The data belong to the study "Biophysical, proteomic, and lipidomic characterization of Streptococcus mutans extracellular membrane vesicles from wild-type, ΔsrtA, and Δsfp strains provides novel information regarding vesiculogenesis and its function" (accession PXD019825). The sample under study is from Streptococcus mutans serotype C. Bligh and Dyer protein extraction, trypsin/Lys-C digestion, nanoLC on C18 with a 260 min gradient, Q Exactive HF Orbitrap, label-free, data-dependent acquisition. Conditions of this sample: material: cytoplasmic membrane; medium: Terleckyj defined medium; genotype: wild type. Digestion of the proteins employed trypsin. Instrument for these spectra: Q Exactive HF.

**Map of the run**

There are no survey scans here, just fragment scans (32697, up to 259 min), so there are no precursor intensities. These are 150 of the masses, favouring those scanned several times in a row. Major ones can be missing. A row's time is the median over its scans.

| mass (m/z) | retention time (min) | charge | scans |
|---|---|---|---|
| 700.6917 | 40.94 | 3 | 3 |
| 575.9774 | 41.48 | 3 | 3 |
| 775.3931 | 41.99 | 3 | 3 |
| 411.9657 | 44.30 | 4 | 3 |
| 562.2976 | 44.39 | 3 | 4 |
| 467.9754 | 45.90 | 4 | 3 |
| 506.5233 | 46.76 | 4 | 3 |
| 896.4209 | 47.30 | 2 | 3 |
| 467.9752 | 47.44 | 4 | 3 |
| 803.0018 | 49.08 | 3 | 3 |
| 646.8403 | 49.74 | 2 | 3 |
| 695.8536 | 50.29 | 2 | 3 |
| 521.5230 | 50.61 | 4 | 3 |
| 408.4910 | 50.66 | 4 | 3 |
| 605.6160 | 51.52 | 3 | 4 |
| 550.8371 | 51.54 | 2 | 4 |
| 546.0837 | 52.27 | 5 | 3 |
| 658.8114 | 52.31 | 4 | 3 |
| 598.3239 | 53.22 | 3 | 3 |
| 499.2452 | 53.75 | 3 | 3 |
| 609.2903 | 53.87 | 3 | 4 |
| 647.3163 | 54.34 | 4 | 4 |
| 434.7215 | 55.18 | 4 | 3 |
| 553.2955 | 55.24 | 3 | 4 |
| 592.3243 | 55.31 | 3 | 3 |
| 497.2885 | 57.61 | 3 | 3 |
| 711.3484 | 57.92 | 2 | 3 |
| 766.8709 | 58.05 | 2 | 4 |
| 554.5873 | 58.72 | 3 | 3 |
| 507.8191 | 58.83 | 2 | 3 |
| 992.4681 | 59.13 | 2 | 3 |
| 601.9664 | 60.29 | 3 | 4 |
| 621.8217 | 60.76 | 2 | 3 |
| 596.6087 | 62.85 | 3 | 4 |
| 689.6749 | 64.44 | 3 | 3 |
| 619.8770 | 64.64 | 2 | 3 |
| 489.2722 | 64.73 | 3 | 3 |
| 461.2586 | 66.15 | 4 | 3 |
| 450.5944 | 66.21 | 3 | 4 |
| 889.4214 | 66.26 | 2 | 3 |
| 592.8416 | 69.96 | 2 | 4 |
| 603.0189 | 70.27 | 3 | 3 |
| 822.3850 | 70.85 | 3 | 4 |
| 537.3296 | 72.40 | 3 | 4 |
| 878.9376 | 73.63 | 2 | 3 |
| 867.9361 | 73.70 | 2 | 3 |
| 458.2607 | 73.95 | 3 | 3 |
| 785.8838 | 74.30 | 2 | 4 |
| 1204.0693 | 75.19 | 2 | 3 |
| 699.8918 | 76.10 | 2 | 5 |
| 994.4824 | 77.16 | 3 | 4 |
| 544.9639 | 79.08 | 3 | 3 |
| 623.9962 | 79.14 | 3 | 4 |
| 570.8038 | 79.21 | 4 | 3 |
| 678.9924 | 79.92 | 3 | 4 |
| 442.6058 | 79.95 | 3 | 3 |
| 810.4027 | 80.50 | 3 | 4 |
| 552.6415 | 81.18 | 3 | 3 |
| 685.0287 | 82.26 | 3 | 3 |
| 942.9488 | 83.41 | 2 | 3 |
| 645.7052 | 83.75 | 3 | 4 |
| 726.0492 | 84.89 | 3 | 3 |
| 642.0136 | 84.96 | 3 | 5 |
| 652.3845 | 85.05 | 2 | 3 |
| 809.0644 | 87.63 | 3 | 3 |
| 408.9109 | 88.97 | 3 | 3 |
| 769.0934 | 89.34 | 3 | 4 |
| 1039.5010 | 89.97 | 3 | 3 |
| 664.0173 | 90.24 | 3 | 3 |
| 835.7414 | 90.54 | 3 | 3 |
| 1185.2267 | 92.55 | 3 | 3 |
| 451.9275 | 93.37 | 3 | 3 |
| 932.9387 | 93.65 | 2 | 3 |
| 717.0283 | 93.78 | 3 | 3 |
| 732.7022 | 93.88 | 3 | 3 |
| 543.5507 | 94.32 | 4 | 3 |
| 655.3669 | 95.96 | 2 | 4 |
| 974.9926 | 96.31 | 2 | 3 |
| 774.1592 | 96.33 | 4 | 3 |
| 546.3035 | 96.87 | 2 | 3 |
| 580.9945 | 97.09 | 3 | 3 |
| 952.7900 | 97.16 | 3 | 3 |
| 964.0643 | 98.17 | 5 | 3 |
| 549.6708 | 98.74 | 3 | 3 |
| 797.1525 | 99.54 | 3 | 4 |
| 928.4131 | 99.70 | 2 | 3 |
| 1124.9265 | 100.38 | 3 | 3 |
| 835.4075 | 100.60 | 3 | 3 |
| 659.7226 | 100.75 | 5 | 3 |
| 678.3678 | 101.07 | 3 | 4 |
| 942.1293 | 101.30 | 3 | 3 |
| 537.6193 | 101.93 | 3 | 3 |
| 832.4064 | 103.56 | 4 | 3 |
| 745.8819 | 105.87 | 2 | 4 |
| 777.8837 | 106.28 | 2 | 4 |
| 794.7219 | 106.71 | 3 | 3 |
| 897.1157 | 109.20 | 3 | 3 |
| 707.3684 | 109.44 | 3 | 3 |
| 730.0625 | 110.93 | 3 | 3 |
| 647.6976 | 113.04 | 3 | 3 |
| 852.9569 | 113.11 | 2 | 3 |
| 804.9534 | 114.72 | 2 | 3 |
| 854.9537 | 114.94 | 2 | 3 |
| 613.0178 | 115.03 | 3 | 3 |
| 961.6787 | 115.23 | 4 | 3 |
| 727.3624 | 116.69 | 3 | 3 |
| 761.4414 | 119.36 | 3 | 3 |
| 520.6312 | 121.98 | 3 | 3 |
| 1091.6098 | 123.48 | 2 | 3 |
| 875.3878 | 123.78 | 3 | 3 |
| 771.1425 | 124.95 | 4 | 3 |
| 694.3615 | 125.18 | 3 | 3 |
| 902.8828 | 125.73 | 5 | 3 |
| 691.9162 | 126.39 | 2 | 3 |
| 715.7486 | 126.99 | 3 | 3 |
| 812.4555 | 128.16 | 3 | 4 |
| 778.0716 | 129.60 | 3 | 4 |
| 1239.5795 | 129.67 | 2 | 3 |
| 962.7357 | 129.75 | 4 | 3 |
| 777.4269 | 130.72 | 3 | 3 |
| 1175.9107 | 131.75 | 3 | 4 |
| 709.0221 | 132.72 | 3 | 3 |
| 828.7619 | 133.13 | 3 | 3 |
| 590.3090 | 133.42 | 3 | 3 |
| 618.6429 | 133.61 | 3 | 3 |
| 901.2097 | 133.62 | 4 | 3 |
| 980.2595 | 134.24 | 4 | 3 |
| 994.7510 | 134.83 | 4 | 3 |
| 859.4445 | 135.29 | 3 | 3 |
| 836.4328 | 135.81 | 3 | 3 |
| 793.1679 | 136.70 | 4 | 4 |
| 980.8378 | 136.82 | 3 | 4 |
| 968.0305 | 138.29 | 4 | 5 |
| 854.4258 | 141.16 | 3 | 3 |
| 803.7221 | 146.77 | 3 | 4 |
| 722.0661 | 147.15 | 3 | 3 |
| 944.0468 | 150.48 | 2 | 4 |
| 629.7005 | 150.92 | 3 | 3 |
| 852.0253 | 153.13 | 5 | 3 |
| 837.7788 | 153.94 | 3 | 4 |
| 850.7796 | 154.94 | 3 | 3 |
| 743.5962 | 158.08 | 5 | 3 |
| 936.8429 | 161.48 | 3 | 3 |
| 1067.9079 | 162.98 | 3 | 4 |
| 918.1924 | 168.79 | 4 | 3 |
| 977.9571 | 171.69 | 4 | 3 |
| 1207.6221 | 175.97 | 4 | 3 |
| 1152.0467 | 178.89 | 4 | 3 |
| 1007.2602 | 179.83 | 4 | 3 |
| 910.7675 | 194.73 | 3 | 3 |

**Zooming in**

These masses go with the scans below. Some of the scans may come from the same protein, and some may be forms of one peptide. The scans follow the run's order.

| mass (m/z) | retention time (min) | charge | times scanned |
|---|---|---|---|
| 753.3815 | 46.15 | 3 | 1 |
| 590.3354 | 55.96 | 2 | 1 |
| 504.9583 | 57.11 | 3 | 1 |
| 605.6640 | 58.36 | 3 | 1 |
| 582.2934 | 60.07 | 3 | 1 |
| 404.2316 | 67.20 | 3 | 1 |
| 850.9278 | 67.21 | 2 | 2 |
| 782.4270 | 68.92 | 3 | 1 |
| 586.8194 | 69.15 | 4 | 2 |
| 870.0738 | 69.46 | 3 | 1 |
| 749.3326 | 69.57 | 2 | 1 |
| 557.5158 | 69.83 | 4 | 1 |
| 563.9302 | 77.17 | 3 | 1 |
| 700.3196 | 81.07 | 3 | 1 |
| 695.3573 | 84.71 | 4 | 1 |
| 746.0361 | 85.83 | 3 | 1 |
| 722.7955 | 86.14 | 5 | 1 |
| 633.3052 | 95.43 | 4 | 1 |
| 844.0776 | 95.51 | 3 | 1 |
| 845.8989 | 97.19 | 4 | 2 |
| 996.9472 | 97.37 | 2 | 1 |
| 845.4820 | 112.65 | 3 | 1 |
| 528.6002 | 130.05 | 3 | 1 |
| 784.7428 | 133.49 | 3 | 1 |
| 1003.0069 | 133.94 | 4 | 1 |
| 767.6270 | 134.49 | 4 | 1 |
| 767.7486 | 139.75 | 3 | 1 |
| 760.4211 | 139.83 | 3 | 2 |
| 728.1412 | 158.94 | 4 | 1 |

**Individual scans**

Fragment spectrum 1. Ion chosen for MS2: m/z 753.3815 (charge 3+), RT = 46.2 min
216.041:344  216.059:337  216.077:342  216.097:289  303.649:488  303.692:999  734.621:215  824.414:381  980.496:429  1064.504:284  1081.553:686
ID: VGSQSEKYQGITGVQESVAYK 60%
Source protein: YehR family protein (IGS65_001450, A0AAX1K351), if the peptide is right
Peak identities: 824.414 = y7 | 980.496 = y9 | 1081.553 = y10 | 1064.504 = b10

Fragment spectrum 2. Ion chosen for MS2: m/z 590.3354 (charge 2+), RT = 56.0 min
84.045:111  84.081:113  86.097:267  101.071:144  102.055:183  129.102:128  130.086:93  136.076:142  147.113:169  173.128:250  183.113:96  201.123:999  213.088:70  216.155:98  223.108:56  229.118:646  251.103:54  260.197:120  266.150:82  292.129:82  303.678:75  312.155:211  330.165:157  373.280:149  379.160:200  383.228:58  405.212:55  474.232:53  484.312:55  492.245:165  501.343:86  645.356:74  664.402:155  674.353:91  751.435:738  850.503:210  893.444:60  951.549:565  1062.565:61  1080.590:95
ID: VETVSYQLLK 99%
Source protein: YehR family protein (IGS65_001450, A0AAX1K351)
Peak identities: 147.113 = y1 | 260.197 = y2 | 373.280 = y3 | 501.343 = y4 | 664.402 = y5 | 751.435 = y6 | 850.503 = y7 | 951.549 = y8 | 1080.590 = y9 | 229.118 = b2 | 330.165 = b3 | 129.102 = y1-H2O | 130.086 = y1-NH3 | 484.312 = y4-NH3 | 312.155 = b3-H2O | 201.123 = a2 | 223.108 = int SY-CO | 251.103 = int SY | 292.129 = int YQ | 379.160 = int SYQ | 405.212 = int YQL | 492.245 = int SYQL | 84.045 = imm. E-H2O | 84.081 = imm. K-NH3 | 86.097 = imm. L/I | 101.071 = imm. Q | 102.055 = imm. E | 136.076 = imm. Y

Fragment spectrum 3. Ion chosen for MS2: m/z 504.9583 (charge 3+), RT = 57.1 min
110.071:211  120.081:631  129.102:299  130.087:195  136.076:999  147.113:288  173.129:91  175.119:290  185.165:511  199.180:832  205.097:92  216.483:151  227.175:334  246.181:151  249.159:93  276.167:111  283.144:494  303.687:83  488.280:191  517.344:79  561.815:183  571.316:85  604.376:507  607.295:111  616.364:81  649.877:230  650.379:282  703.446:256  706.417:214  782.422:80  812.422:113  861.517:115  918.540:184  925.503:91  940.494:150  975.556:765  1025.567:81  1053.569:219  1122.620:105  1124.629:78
ID: unassigned

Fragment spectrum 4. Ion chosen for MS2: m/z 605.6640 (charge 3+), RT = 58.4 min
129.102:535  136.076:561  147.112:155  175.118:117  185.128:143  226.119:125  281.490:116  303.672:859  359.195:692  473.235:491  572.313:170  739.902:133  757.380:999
ID: ANKVTIFNGLGQVNPDK 90%
Source protein: Dihydrolipoyl dehydrogenase (adhD, Q8DWD4)
Peak identities: 147.112 = y1 | 359.195 = y3 | 473.235 = y4 | 572.313 = y5 | 757.380 = y7 | 129.102 = y1-H2O

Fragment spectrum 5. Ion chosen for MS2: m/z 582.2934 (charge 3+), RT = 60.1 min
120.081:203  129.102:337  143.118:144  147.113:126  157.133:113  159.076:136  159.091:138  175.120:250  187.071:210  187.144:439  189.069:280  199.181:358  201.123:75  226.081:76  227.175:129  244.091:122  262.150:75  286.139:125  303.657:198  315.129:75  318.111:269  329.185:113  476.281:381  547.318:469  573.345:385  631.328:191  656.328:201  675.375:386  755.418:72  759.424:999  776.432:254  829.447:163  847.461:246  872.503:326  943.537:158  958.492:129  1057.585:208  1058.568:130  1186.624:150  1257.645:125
ID: MGEVAAENAIWGNVRK 90%
Source protein: Dihydrolipoyl dehydrogenase (adhD, Q8DWD4)
Peak identities: 147.113 = y1 | 573.345 = y5 | 759.424 = y6 | 872.503 = y7 | 943.537 = y8 | 1057.585 = y9 | 1186.624 = y10 | 1257.645 = y11 | 189.069 = b2 | 318.111 = b3 | 129.102 = y1-H2O | 286.139 = int GEV | 315.129 = int AEN | 159.091 = imm. W
Likely interfering peptide: LLENEGLQATQATISR (3+, m/z 581.98): 175.120 = y1 | 227.175 = b2 | 262.150 = y2 | 476.281 = y4 | 547.318 = y5 | 675.375 = y6 | 847.461 = y8

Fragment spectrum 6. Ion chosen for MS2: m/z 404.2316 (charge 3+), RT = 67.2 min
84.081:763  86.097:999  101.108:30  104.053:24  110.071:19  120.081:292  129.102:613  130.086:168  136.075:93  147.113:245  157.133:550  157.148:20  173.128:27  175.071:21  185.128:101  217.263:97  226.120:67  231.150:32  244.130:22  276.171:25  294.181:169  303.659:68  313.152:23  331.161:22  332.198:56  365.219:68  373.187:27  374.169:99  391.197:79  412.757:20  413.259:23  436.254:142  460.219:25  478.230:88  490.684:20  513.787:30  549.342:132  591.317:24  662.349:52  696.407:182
ID: ALSDKFIAAFK 99%
Source protein: Cysteine--tRNA ligase (cysS, Q8DWA9)
Peak identities: 147.113 = y1 | 294.181 = y2 | 365.219 = y3 | 436.254 = y4 | 549.342 = y5 | 696.407 = y6 | 412.757 = y7(2+) | 513.787 = y9(2+) | 185.128 = b2 | 662.349 = b6 | 129.102 = y1-H2O | 130.086 = y1-NH3 | 276.171 = y2-H2O | 157.133 = a2 | 244.130 = int DK | 313.152 = int SDK-H2O | 331.161 = int SDK | 332.198 = int FIA | 391.197 = int DKF | 478.230 = int SDKF | 84.081 = imm. K-NH3 | 86.097 = imm. L/I | 101.108 = imm. K | 120.081 = imm. F

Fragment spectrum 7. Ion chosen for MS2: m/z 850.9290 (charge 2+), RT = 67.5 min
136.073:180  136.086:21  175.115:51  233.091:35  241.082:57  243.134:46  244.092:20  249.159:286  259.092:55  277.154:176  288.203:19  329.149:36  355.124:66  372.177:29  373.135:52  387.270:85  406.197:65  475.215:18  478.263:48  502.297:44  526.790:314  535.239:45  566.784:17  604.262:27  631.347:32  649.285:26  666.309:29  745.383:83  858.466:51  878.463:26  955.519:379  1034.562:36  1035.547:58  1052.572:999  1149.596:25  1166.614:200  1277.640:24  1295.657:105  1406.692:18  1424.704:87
ID: YLEENPPLNEDVIR 99%
Source protein: UPF0154 protein SMU_1719c (SMU_1719c, Q8DSQ4)
Peak identities: 288.203 = y2 | 387.270 = y3 | 502.297 = y4 | 745.383 = y6 | 858.466 = y7 | 955.519 = y8 | 478.263 = y8(2+) | 1052.572 = y9 | 526.790 = y9(2+) | 1166.614 = y10 | 1295.657 = y11 | 1424.704 = y12 | 277.154 = b2 | 406.197 = b3 | 535.239 = b4 | 649.285 = b5 | 1034.562 = y9-H2O | 1035.547 = y9-NH3 | 1149.596 = y10-NH3 | 1277.640 = y11-H2O | 1406.692 = y12-H2O | 249.159 = a2 | 241.082 = int EE-H2O | 243.134 = int LE | 244.092 = int EN | 259.092 = int EE | 355.124 = int EEN-H2O | 372.177 = int LEE | 373.135 = int EEN | 666.309 = int PPLNED

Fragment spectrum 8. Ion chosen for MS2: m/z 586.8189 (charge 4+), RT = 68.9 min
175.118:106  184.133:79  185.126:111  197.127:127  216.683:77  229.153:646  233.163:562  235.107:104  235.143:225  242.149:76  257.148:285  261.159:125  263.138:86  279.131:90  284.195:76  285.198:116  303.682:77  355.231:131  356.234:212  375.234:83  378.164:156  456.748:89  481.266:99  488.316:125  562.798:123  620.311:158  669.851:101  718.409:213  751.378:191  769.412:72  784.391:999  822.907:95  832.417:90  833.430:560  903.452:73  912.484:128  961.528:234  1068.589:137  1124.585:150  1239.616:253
ID: FIAAFKEDVAALGVKPATENPR 90%
Source protein: Cysteine--tRNA ligase (cysS, Q8DWA9)
Peak identities: 175.118 = y1 | 784.391 = y7 | 912.484 = y8 | 456.748 = y8(2+) | 1068.589 = y10 | 769.412 = y15(2+) | 261.159 = b2 | 233.163 = a2 | 242.149 = int VAA | 355.231 = int VAAL

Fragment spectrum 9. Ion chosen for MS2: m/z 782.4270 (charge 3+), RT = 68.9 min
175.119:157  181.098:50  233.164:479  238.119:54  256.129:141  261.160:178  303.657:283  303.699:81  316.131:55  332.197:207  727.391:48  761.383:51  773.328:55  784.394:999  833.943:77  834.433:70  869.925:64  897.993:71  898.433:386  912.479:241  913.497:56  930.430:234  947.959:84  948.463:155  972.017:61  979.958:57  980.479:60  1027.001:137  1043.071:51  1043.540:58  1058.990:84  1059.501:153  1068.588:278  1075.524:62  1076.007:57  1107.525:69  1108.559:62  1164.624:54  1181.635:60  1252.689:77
ID: FIAAFKEDVAALGVKPATENPR isolated at M+1 90%
Source protein: Cysteine--tRNA ligase (cysS, Q8DWA9)
Peak identities: 175.119 = y1 | 784.394 = y7 | 912.479 = y8 | 1068.588 = y10 | 1252.689 = y12 | 833.943 = y16(2+) | 897.993 = y17(2+) | 261.160 = b2 | 332.197 = b3 | 1164.624 = y11-NH3 | 233.164 = a2

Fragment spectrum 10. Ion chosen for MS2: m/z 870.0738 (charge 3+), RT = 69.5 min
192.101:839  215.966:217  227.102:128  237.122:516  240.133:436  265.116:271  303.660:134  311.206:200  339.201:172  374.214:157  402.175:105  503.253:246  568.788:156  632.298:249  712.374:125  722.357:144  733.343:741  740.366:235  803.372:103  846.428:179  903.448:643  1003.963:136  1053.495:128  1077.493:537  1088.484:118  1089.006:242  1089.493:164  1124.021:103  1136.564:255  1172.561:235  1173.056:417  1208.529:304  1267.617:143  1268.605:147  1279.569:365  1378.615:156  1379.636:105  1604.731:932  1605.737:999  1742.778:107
ID: YTPAAVYTHPEVAMC[Propionamide]GITEEQAR 90%
Source protein: Dihydrolipoyl dehydrogenase (adhD, Q8DWD4)
Peak identities: 374.214 = y3 | 503.253 = y4 | 632.298 = y5 | 733.343 = y6 | 846.428 = y7 | 903.448 = y8 | 1077.493 = y9 | 1208.529 = y10 | 1279.569 = y11 | 1604.731 = y14 | 1124.021 = y20(2+) | 1172.561 = y21(2+) | 265.116 = b2 | 237.122 = a2 | 227.102 = int PE | 240.133 = int PAA | 339.201 = int PAAV | 402.175 = int YTH | 1173.056 = y21(2+) 13C | 1605.737 = y14 13C

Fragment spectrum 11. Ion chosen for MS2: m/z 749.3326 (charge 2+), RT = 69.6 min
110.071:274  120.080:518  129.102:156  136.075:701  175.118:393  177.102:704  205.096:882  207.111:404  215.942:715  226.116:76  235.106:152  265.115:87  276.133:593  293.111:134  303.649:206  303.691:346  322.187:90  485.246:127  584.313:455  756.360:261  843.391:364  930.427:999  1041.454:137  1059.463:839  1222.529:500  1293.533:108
ID: GFAYESSGDVYFR 99%
Source protein: Cysteine--tRNA ligase (cysS, Q8DWA9)
Peak identities: 175.118 = y1 | 322.187 = y2 | 485.246 = y3 | 584.313 = y4 | 756.360 = y6 | 843.391 = y7 | 930.427 = y8 | 1059.463 = y9 | 1222.529 = y10 | 205.096 = b2 | 276.133 = b3 | 1041.454 = y9-H2O | 177.102 = a2 | 207.111 = int AY-CO | 235.106 = int AY | 265.115 = int YE-CO | 293.111 = int YE | 120.080 = imm. F | 136.075 = imm. Y

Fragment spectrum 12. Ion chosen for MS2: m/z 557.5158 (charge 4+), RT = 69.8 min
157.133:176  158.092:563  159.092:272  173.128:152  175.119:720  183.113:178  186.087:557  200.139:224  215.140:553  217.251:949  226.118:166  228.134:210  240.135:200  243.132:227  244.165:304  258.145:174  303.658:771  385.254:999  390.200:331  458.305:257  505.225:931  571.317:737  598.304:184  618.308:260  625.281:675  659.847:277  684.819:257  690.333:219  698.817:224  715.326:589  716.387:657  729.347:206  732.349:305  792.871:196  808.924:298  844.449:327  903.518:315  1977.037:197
ID: KFANYWMHNGFVNIDNEK 90%
Source protein: Cysteine--tRNA ligase (cysS, Q8DWA9)
Peak identities: 390.200 = y3 | 505.225 = y4 | 618.308 = y5 | 732.349 = y6 | 625.281 = b10(2+) | 698.817 = b11(2+) | 258.145 = y2-H2O | 715.326 = y6-NH3 | 303.658 = b5-H2O(2+) | 159.092 = imm. W

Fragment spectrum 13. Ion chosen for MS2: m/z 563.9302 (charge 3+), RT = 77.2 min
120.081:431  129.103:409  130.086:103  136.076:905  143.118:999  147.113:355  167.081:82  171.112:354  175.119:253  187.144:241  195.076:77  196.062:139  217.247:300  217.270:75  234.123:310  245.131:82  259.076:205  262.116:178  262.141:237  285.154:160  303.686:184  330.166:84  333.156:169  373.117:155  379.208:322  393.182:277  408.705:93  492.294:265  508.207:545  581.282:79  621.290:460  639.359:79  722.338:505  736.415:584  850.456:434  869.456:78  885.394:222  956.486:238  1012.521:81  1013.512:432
ID: GINFASTNYTIDMDK 99%
Source protein: Dihydrolipoyl dehydrogenase (adhD, Q8DWD4)
Peak identities: 147.113 = y1 | 262.141 = y2 | 393.182 = y3 | 508.207 = y4 | 621.290 = y5 | 722.338 = y6 | 885.394 = y7 | 171.112 = b2 | 285.154 = b3 | 129.103 = y1-H2O | 130.086 = y1-NH3 | 143.118 = a2 | 234.123 = int NF-CO | 262.116 = int NF | 330.166 = int TID | 333.156 = int NFA | 120.081 = imm. F | 136.076 = imm. Y
Likely interfering peptide: EM[Oxidation]NPFLGFR (2+, m/z 563.77): 175.119 = y1 | 379.208 = y3 | 492.294 = y4 | 639.359 = y5 | 736.415 = y6 | 850.456 = y7

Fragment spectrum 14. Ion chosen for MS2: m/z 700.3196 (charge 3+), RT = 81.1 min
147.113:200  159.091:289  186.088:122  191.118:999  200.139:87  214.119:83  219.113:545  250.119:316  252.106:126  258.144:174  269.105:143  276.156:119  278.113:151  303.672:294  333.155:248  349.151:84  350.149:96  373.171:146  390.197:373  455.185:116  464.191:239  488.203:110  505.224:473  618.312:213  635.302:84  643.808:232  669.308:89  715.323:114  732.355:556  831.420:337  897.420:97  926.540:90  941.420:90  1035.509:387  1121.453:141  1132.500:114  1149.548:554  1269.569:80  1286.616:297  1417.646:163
Against scan 12, this peptide measures about 128.10 Da lighter. Shared peaks include scan 12's y3, y4, y5 and y6.
ID: FANYWMHNGFVNIDNEK 99%
Source protein: Cysteine--tRNA ligase (cysS, Q8DWA9)
Peak identities: 147.113 = y1 | 276.156 = y2 | 390.197 = y3 | 505.224 = y4 | 618.312 = y5 | 732.355 = y6 | 831.420 = y7 | 1035.509 = y9 | 1149.548 = y10 | 1286.616 = y11 | 643.808 = y11(2+) | 1417.646 = y12 | 219.113 = b2 | 333.155 = b3 | 1121.453 = b9 | 258.144 = y2-H2O | 373.171 = y3-NH3 | 488.203 = y4-NH3 | 715.323 = y6-NH3 | 635.302 = y11-NH3(2+) | 191.118 = a2 | 186.088 = int AN | 214.119 = int VN | 250.119 = int NY-CO | 269.105 = int MH | 278.113 = int NY | 349.151 = int ANY | 350.149 = int YW | 455.185 = int WMH | 464.191 = int NYW | 159.091 = imm. W

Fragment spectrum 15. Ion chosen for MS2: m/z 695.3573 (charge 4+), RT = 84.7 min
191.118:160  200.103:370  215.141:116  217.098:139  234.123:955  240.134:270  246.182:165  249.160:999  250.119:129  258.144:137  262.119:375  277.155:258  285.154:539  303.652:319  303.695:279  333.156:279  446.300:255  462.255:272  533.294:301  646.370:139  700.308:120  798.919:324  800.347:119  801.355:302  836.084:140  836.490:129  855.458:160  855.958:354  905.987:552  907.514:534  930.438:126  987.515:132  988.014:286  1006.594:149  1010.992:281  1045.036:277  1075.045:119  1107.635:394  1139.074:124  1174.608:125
ID: GINFASTNYTIDMDKTVAFKDTVVK 90%
Source protein: Dihydrolipoyl dehydrogenase (adhD, Q8DWD4)
Peak identities: 246.182 = y2 | 446.300 = y4 | 836.490 = y7 | 907.514 = y8 | 1006.594 = y9 | 1107.635 = y10 | 798.919 = y14(2+) | 855.458 = y15(2+) | 905.987 = y16(2+) | 987.515 = y17(2+) | 285.154 = b3 | 215.141 = y4-NH3(2+) | 333.156 = int NFA | 988.014 = y17(2+) 13C

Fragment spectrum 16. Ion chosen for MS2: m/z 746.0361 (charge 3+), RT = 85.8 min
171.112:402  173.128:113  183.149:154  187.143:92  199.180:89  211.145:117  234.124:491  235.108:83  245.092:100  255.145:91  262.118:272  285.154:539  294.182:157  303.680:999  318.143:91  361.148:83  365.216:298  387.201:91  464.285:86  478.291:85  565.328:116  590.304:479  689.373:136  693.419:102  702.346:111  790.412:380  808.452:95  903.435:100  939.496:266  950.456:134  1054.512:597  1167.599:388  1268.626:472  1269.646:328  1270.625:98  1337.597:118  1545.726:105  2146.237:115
Against scan 15, this peptide measures about 542.31 Da lighter. The peaks in common include scan 15's b3. Moved by the same mass: that scan's y7 to 294.182 (y2 here), y9 to 464.285 (y4 here), y10 to 565.328 (y5 here).
ID: GINFASTNYTIDMDKTVAFK 99%
Source protein: Dihydrolipoyl dehydrogenase (adhD, Q8DWD4)
Peak identities: 294.182 = y2 | 365.216 = y3 | 464.285 = y4 | 565.328 = y5 | 693.419 = y6 | 808.452 = y7 | 939.496 = y8 | 1054.512 = y9 | 1167.599 = y10 | 1268.626 = y11 | 1545.726 = y13 | 171.112 = b2 | 285.154 = b3 | 590.304 = b6 | 234.124 = int NF-CO | 262.118 = int NF

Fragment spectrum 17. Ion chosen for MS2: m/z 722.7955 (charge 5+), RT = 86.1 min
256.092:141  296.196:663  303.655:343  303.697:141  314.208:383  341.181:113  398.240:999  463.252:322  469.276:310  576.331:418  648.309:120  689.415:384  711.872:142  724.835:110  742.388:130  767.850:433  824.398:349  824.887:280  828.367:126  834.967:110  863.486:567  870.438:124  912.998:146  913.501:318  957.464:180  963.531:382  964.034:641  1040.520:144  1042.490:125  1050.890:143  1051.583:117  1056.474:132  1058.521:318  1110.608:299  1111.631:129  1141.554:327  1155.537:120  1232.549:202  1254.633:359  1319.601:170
ID: VTIFN[Deamidated]GLGQVNPDKTVTVGSETIKGHNIILATGSK 70%; else VTIFNGLGQVN[Deamidated]PDKTVTVGSETIKGHNIILATGSK 10%
Source protein: Dihydrolipoyl dehydrogenase (adhD, Q8DWD4), if the peptide is right
Peak identities (first sequence): 463.252 = y5 | 576.331 = y6 | 689.415 = y7 | 1110.608 = y11 | 834.967 = y16(2+) | 863.486 = y17(2+) | 912.998 = y18(2+) | 963.531 = y19(2+) | 314.208 = b3 | 296.196 = b3-H2O | 341.181 = int PDK | 398.240 = int LGQV | 913.501 = y18(2+) 13C | 964.034 = y19(2+) 13C

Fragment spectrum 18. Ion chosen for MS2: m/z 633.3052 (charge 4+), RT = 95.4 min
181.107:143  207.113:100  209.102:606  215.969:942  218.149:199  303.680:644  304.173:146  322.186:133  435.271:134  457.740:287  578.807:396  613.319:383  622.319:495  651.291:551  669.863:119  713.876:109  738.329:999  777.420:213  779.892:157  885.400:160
ID: HALINLDHLESLSDSFSGNMMAK 99%
Source protein: LytTR family transcriptional regulator DNA-binding domain-containing protein (IGS65_005710, A0AAX1K1C5)
Peak identities: 218.149 = y2 | 651.291 = y6 | 738.329 = y7 | 885.400 = y8 | 209.102 = b2 | 322.186 = b3 | 435.271 = b4 | 777.420 = b7 | 457.740 = b8(2+) | 578.807 = b10(2+) | 622.319 = b11(2+) | 779.892 = b14(2+) | 304.173 = b3-H2O | 613.319 = b11-H2O(2+) | 669.863 = b12-H2O(2+) | 713.876 = b13-NH3(2+) | 181.107 = a2

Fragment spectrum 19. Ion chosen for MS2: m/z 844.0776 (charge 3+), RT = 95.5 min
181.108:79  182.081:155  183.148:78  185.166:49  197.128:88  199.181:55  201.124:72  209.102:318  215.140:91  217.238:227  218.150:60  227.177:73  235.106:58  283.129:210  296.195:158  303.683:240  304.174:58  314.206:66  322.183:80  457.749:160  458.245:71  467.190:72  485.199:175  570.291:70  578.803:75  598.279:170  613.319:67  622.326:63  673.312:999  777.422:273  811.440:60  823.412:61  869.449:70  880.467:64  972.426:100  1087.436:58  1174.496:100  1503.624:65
The same neutral mass as scan 18, in a different charge state and at about the same time. Shared peaks include scan 18's b2, b3, b7, b8(2+), b10(2+), b11(2+) and y2.
ID: HALINLDHLESLSDSFSGNMMAK 99%
Source protein: LytTR family transcriptional regulator DNA-binding domain-containing protein (IGS65_005710, A0AAX1K1C5)
Peak identities: 218.150 = y2 | 972.426 = y9 | 1087.436 = y10 | 1174.496 = y11 | 1503.624 = y14 | 209.102 = b2 | 322.183 = b3 | 777.422 = b7 | 457.749 = b8(2+) | 578.803 = b10(2+) | 622.326 = b11(2+) | 823.412 = b15(2+) | 201.124 = y2-NH3 | 304.174 = b3-H2O | 570.291 = b10-NH3(2+) | 613.319 = b11-H2O(2+) | 181.108 = a2

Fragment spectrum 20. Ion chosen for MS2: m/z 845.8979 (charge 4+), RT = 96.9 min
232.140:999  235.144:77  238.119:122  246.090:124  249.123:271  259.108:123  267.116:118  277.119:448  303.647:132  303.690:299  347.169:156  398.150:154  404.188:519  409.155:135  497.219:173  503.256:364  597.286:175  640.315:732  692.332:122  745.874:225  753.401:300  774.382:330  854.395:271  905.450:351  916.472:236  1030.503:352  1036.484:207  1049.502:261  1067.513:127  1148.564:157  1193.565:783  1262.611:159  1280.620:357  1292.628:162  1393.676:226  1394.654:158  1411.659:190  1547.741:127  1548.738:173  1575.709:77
ID: EFVPIHENTVNMYVC[Carbamidomethyl]GPTVYNYIHVGN[Deamidated]GR 99%
Source protein: Cysteine--tRNA ligase (cysS, Q8DWA9)
Peak identities: 232.140 = y2 | 347.169 = y3 | 404.188 = y4 | 503.256 = y5 | 640.315 = y6 | 753.401 = y7 | 916.472 = y8 | 1030.503 = y9 | 1193.565 = y10 | 597.286 = y10(2+) | 1292.628 = y11 | 1393.676 = y12 | 745.874 = y13(2+) | 1547.741 = y14 | 774.382 = y14(2+) | 854.395 = y15(2+) | 277.119 = b2 | 1067.513 = b9 | 1280.620 = b11 | 1411.659 = b12 | 259.108 = b2-H2O | 1049.502 = b9-H2O | 1148.564 = b10-H2O | 1262.611 = b11-H2O | 1394.654 = b12-NH3 | 249.123 = a2 | 246.090 = int NM | 409.155 = int NMY | 692.332 = int PIHENT | 1548.738 = y14 13C

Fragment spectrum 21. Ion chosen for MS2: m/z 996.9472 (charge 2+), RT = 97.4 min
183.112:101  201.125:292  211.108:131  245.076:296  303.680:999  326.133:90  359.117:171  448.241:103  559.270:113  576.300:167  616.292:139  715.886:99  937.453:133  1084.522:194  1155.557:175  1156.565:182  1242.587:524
ID: EVDENYSAFDFVQEATK isolated at M+1 90%
Source protein: tRNA dimethylallyltransferase (miaA, Q8DT87)
Peak identities: 448.241 = y4 | 937.453 = y8 | 1084.522 = y9 | 1155.557 = y10 | 1242.587 = y11 | 559.270 = y5-NH3 | 211.108 = b2-H2O | 326.133 = b3-H2O | 201.125 = a2 | 245.076 = int DE | 359.117 = int DEN | 1156.565 = y10 13C

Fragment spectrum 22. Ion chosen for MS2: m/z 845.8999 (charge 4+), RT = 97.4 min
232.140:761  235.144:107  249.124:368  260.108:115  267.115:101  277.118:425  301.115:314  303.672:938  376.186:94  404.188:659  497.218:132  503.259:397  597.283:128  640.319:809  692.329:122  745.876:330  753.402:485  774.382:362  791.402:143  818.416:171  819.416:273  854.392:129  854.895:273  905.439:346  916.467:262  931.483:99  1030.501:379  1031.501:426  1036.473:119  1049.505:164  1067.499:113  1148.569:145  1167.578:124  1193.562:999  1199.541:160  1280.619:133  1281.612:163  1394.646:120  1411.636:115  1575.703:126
Same precursor as scan 20. Shared peaks include that scan's y7, y8, y9, y10, y10(2+), y13(2+), y14(2+) and y15(2+).
ID: EFVPIHENTVNMYVC[Carbamidomethyl]GPTVYNYIHVGN[Deamidated]GR 98%
Source protein: Cysteine--tRNA ligase (cysS, Q8DWA9)
Peak identities: 232.140 = y2 | 404.188 = y4 | 503.259 = y5 | 640.319 = y6 | 753.402 = y7 | 916.467 = y8 | 1030.501 = y9 | 1193.562 = y10 | 597.283 = y10(2+) | 745.876 = y13(2+) | 774.382 = y14(2+) | 854.392 = y15(2+) | 277.118 = b2 | 376.186 = b3 | 1067.499 = b9 | 1280.619 = b11 | 1199.541 = y21-NH3(2+) | 1049.505 = b9-H2O | 1148.569 = b10-H2O | 1394.646 = b12-NH3 | 1036.473 = b18-NH3(2+) | 249.124 = a2 | 260.108 = int VC[Carbamidomethyl] | 692.329 = int PIHENT | 1031.501 = y9 13C | 1281.612 = b11 13C

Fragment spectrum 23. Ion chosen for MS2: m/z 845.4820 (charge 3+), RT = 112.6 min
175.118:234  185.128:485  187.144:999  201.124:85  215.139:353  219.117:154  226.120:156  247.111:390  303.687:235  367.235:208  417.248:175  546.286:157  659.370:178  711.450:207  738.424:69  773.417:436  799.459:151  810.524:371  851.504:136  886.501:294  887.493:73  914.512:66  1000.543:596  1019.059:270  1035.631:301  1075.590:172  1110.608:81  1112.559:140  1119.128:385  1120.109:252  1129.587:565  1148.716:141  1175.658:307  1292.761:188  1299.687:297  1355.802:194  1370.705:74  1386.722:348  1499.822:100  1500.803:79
ID: ALLSIGRVPQLSGLENLNLELER 99%
Source protein: Dihydrolipoyl dehydrogenase (adhD, Q8DWD4)
Peak identities: 175.118 = y1 | 417.248 = y3 | 546.286 = y4 | 659.370 = y5 | 773.417 = y6 | 886.501 = y7 | 1000.543 = y8 | 1129.587 = y9 | 1299.687 = y11 | 1386.722 = y12 | 1499.822 = y13 | 1019.059 = y18(2+) | 1075.590 = y19(2+) | 1119.128 = y20(2+) | 1175.658 = y21(2+) | 185.128 = b2 | 711.450 = b7 | 810.524 = b8 | 1035.631 = b10 | 1148.716 = b11 | 1292.761 = b13 | 1112.559 = y9-NH3 | 1110.608 = y20-NH3(2+) | 367.235 = b4-H2O | 201.124 = int LS | 226.120 = int PQ

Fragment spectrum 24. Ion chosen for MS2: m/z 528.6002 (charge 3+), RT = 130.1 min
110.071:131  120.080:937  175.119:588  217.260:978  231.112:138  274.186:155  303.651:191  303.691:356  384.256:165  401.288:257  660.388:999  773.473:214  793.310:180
ID: EFSFDNALMQLIR 90%
Source protein: McrBC 5-methylcytosine restriction system component (SMU_1484c, Q8DT82)
Peak identities: 175.119 = y1 | 401.288 = y3 | 660.388 = y5 | 773.473 = y6 | 384.256 = y3-NH3 | 793.310 = b7-H2O | 120.080 = imm. F

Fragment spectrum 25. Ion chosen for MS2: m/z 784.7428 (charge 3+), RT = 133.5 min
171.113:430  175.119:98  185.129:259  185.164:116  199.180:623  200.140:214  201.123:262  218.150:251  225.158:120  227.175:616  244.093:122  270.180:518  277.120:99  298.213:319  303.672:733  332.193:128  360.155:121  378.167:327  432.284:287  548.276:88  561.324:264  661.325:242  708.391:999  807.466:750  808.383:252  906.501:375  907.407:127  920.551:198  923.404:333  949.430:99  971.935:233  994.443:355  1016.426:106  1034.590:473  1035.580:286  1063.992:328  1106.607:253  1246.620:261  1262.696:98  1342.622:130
ID: not identified

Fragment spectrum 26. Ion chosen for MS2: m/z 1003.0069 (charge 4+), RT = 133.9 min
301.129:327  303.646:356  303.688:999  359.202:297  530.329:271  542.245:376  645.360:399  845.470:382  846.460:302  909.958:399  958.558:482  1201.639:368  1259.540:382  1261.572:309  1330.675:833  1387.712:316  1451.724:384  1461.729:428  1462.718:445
ID: YHEILGVHIIGPAAAEM[Oxidation]INEASTIMENELTVDELLR isolated at M+1 75%; else YHEILGVHIIGPAAAEM[Oxidation]IN[Deamidated]EASTIMENELTVDELLR 10%
A deamidated peptide is hard to tell from a heavier isotope of the unmodified one.
Source protein: Dihydrolipoyl dehydrogenase (adhD, Q8DWD4)
Peak identities (first sequence): 530.329 = y4 | 645.360 = y5 | 845.470 = y7 | 958.558 = y8 | 1201.639 = y10 | 1330.675 = y11 | 1461.729 = y12 | 301.129 = b2 | 909.958 = b17(2+)

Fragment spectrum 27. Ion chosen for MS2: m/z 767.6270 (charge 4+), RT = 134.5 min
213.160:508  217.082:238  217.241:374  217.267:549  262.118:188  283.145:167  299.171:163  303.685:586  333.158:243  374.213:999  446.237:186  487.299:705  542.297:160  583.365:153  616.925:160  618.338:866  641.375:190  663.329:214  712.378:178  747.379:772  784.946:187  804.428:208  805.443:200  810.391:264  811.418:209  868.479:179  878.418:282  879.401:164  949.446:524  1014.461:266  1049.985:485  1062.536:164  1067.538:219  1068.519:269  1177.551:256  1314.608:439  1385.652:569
ID: none found
Seems to contain ions of: VLFNALYFADGNENLAHDLAMEMIAQR (4+, m/z 767.38): 213.160 = b2 | 374.213 = y3 | 487.299 = y4 | 618.338 = y5 | 747.379 = y6 | 878.418 = y7

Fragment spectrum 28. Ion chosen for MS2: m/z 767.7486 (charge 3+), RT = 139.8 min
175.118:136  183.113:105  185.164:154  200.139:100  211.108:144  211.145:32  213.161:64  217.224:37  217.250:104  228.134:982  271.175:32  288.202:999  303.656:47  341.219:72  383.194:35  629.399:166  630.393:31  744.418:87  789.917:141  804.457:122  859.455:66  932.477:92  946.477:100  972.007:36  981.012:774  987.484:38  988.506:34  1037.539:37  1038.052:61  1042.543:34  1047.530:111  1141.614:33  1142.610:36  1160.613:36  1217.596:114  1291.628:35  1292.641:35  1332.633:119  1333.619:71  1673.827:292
ID: INIPGIDSPLVLTSDDILDLR with a sodium ion in place of a proton (+21.982 Da); the site is not settled 90%
Source protein: Dihydrolipoyl dehydrogenase (adhD, Q8DWD4)
Peak identities: 175.118 = y1 | 288.202 = y2 | 629.399 = y5 | 744.418 = y6 | 859.455 = y7 | 946.477 = y8 | 1047.530 = y9 | 1160.613 = y10 | 932.477 = y17(2+) | 981.012 = y18(2+) | 1037.539 = y19(2+) | 228.134 = b2 | 341.219 = b3 | 1042.543 = b10 | 1141.614 = b11 | 271.175 = y2-NH3 | 1142.610 = y10-H2O | 972.007 = y18-H2O(2+) | 211.108 = b2-NH3 | 200.139 = a2 | 185.164 = int LV-CO | 211.145 = int IP | 213.161 = int LV

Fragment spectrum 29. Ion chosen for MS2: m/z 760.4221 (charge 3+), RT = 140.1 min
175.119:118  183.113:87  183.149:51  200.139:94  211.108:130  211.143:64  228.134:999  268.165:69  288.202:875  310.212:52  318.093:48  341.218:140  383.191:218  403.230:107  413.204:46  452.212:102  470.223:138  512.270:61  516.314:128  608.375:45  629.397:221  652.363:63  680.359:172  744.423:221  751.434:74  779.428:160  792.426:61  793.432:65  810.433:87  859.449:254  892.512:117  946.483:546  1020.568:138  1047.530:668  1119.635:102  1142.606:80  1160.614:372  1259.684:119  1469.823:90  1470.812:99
Against scan 28, the neutral mass is about 21.98 Da lighter. Recurring here: that scan's y1, y2, y5, y6, y7, y8, y9 and y10. Moved by the same mass: scan 28's b10 to 1020.568, b11 to 1119.635.
ID: INIPGIDSPLVLTSDDILDLR 99%
Source protein: Dihydrolipoyl dehydrogenase (adhD, Q8DWD4)
Peak identities: 175.119 = y1 | 288.202 = y2 | 403.230 = y3 | 516.314 = y4 | 629.397 = y5 | 744.423 = y6 | 859.449 = y7 | 946.483 = y8 | 1047.530 = y9 | 1160.614 = y10 | 1259.684 = y11 | 1469.823 = y13 | 228.134 = b2 | 341.218 = b3 | 608.375 = b6 | 810.433 = b8 | 1020.568 = b10 | 1119.635 = b11 | 1142.606 = y10-H2O | 211.108 = b2-NH3 | 792.426 = b8-H2O | 200.139 = a2 | 183.149 = int IP-CO | 211.143 = int IP | 268.165 = int IPG | 310.212 = int PLV | 318.093 = int SDD | 383.191 = int PGID | 413.204 = int IDSP | 470.223 = int PGIDS

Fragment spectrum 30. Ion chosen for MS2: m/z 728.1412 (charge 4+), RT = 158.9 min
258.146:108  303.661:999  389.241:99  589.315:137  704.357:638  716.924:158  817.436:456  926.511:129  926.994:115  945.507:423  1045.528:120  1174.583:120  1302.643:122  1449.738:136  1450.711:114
ID: DKFAEILQIFGVVFKEEVLDAEIEK 90%
Source protein: Cysteine--tRNA ligase (cysS, Q8DWA9)
Peak identities: 389.241 = y3 | 589.315 = y5 | 1045.528 = y9 | 1174.583 = y10 | 1449.738 = y12 | 704.357 = b6 | 817.436 = b7 | 945.507 = b8 | 258.146 = y2-H2O

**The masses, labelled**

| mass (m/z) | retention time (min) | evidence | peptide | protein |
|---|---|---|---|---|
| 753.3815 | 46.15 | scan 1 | VGSQSEKYQGITGVQESVAYK (uncertain) | YehR family protein (A0AAX1K351), if the peptide is right |
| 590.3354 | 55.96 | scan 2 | VETVSYQLLK | YehR family protein (A0AAX1K351) |
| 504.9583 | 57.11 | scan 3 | unknown | - |
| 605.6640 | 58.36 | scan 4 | ANKVTIFNGLGQVNPDK | adhD |
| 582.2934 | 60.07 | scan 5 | MGEVAAENAIWGNVRK | adhD |
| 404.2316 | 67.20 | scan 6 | ALSDKFIAAFK | cysS |
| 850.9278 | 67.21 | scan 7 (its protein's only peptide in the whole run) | YLEENPPLNEDVIR | SMU_1719c (rests on one peptide) |
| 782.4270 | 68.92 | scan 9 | FIAAFKEDVAALGVKPATENPR isolated at M+1 | cysS |
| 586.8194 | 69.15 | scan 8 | FIAAFKEDVAALGVKPATENPR | cysS |
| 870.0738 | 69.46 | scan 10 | YTPAAVYTHPEVAMC[Propionamide]GITEEQAR | adhD |
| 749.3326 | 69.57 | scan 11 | GFAYESSGDVYFR | cysS |
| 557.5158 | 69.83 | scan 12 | KFANYWMHNGFVNIDNEK | cysS |
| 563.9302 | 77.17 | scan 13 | GINFASTNYTIDMDK | adhD |
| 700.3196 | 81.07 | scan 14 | FANYWMHNGFVNIDNEK | cysS |
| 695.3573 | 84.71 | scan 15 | GINFASTNYTIDMDKTVAFKDTVVK | adhD |
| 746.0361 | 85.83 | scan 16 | GINFASTNYTIDMDKTVAFK | adhD |
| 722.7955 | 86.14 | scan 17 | VTIFN[Deamidated]GLGQVNPDKTVTVGSETIKGHNIILATGSK (uncertain) | adhD, if the peptide is right |
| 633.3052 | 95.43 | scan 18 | HALINLDHLESLSDSFSGNMMAK | LytTR family transcriptional regulator DNA-binding domain-containing protein (A0AAX1K1C5) |
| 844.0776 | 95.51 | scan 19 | HALINLDHLESLSDSFSGNMMAK | LytTR family transcriptional regulator DNA-binding domain-containing protein (A0AAX1K1C5) |
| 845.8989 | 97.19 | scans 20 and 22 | EFVPIHENTVNMYVC[Carbamidomethyl]GPTVYNYIHVGN[Deamidated]GR | cysS |
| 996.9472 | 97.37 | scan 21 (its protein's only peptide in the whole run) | EVDENYSAFDFVQEATK isolated at M+1 | miaA (rests on one peptide) |
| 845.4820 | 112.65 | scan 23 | ALLSIGRVPQLSGLENLNLELER | adhD |
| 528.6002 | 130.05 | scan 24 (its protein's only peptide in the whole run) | EFSFDNALMQLIR | McrBC 5-methylcytosine restriction system component (Q8DT82) (rests on one peptide) |
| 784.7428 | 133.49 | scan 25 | unknown | - |
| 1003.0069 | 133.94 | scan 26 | YHEILGVHIIGPAAAEM[Oxidation]INEASTIMENELTVDELLR isolated at M+1 (uncertain) | adhD |
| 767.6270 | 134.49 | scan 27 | unknown | - |
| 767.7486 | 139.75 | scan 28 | INIPGIDSPLVLTSDDILDLR with a sodium ion in place of a proton (+21.982 Da); the site is not settled | adhD |
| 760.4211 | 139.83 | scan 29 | INIPGIDSPLVLTSDDILDLR | adhD |
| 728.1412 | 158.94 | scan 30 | DKFAEILQIFGVVFKEEVLDAEIEK | cysS |

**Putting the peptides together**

- Scans 4, 5, 10, 13, 15, 16, 23, 26, 28 and 29: 9 peptides of Dihydrolipoyl dehydrogenase (adhD, Q8DWD4). These scans cover residues 190-214, 226-242, 267-287, 379-401, 436-451, 456-478 and 515-550 of its 581 residues. Scan 17 may belong here too.
- Scans 6, 8, 9, 11, 12, 14, 20, 22 and 30: 7 peptides of Cysteine--tRNA ligase (cysS, Q8DWA9). These scans cover residues 14-42, 87-113, 132-144, 251-268 and 380-404 of its 447 residues.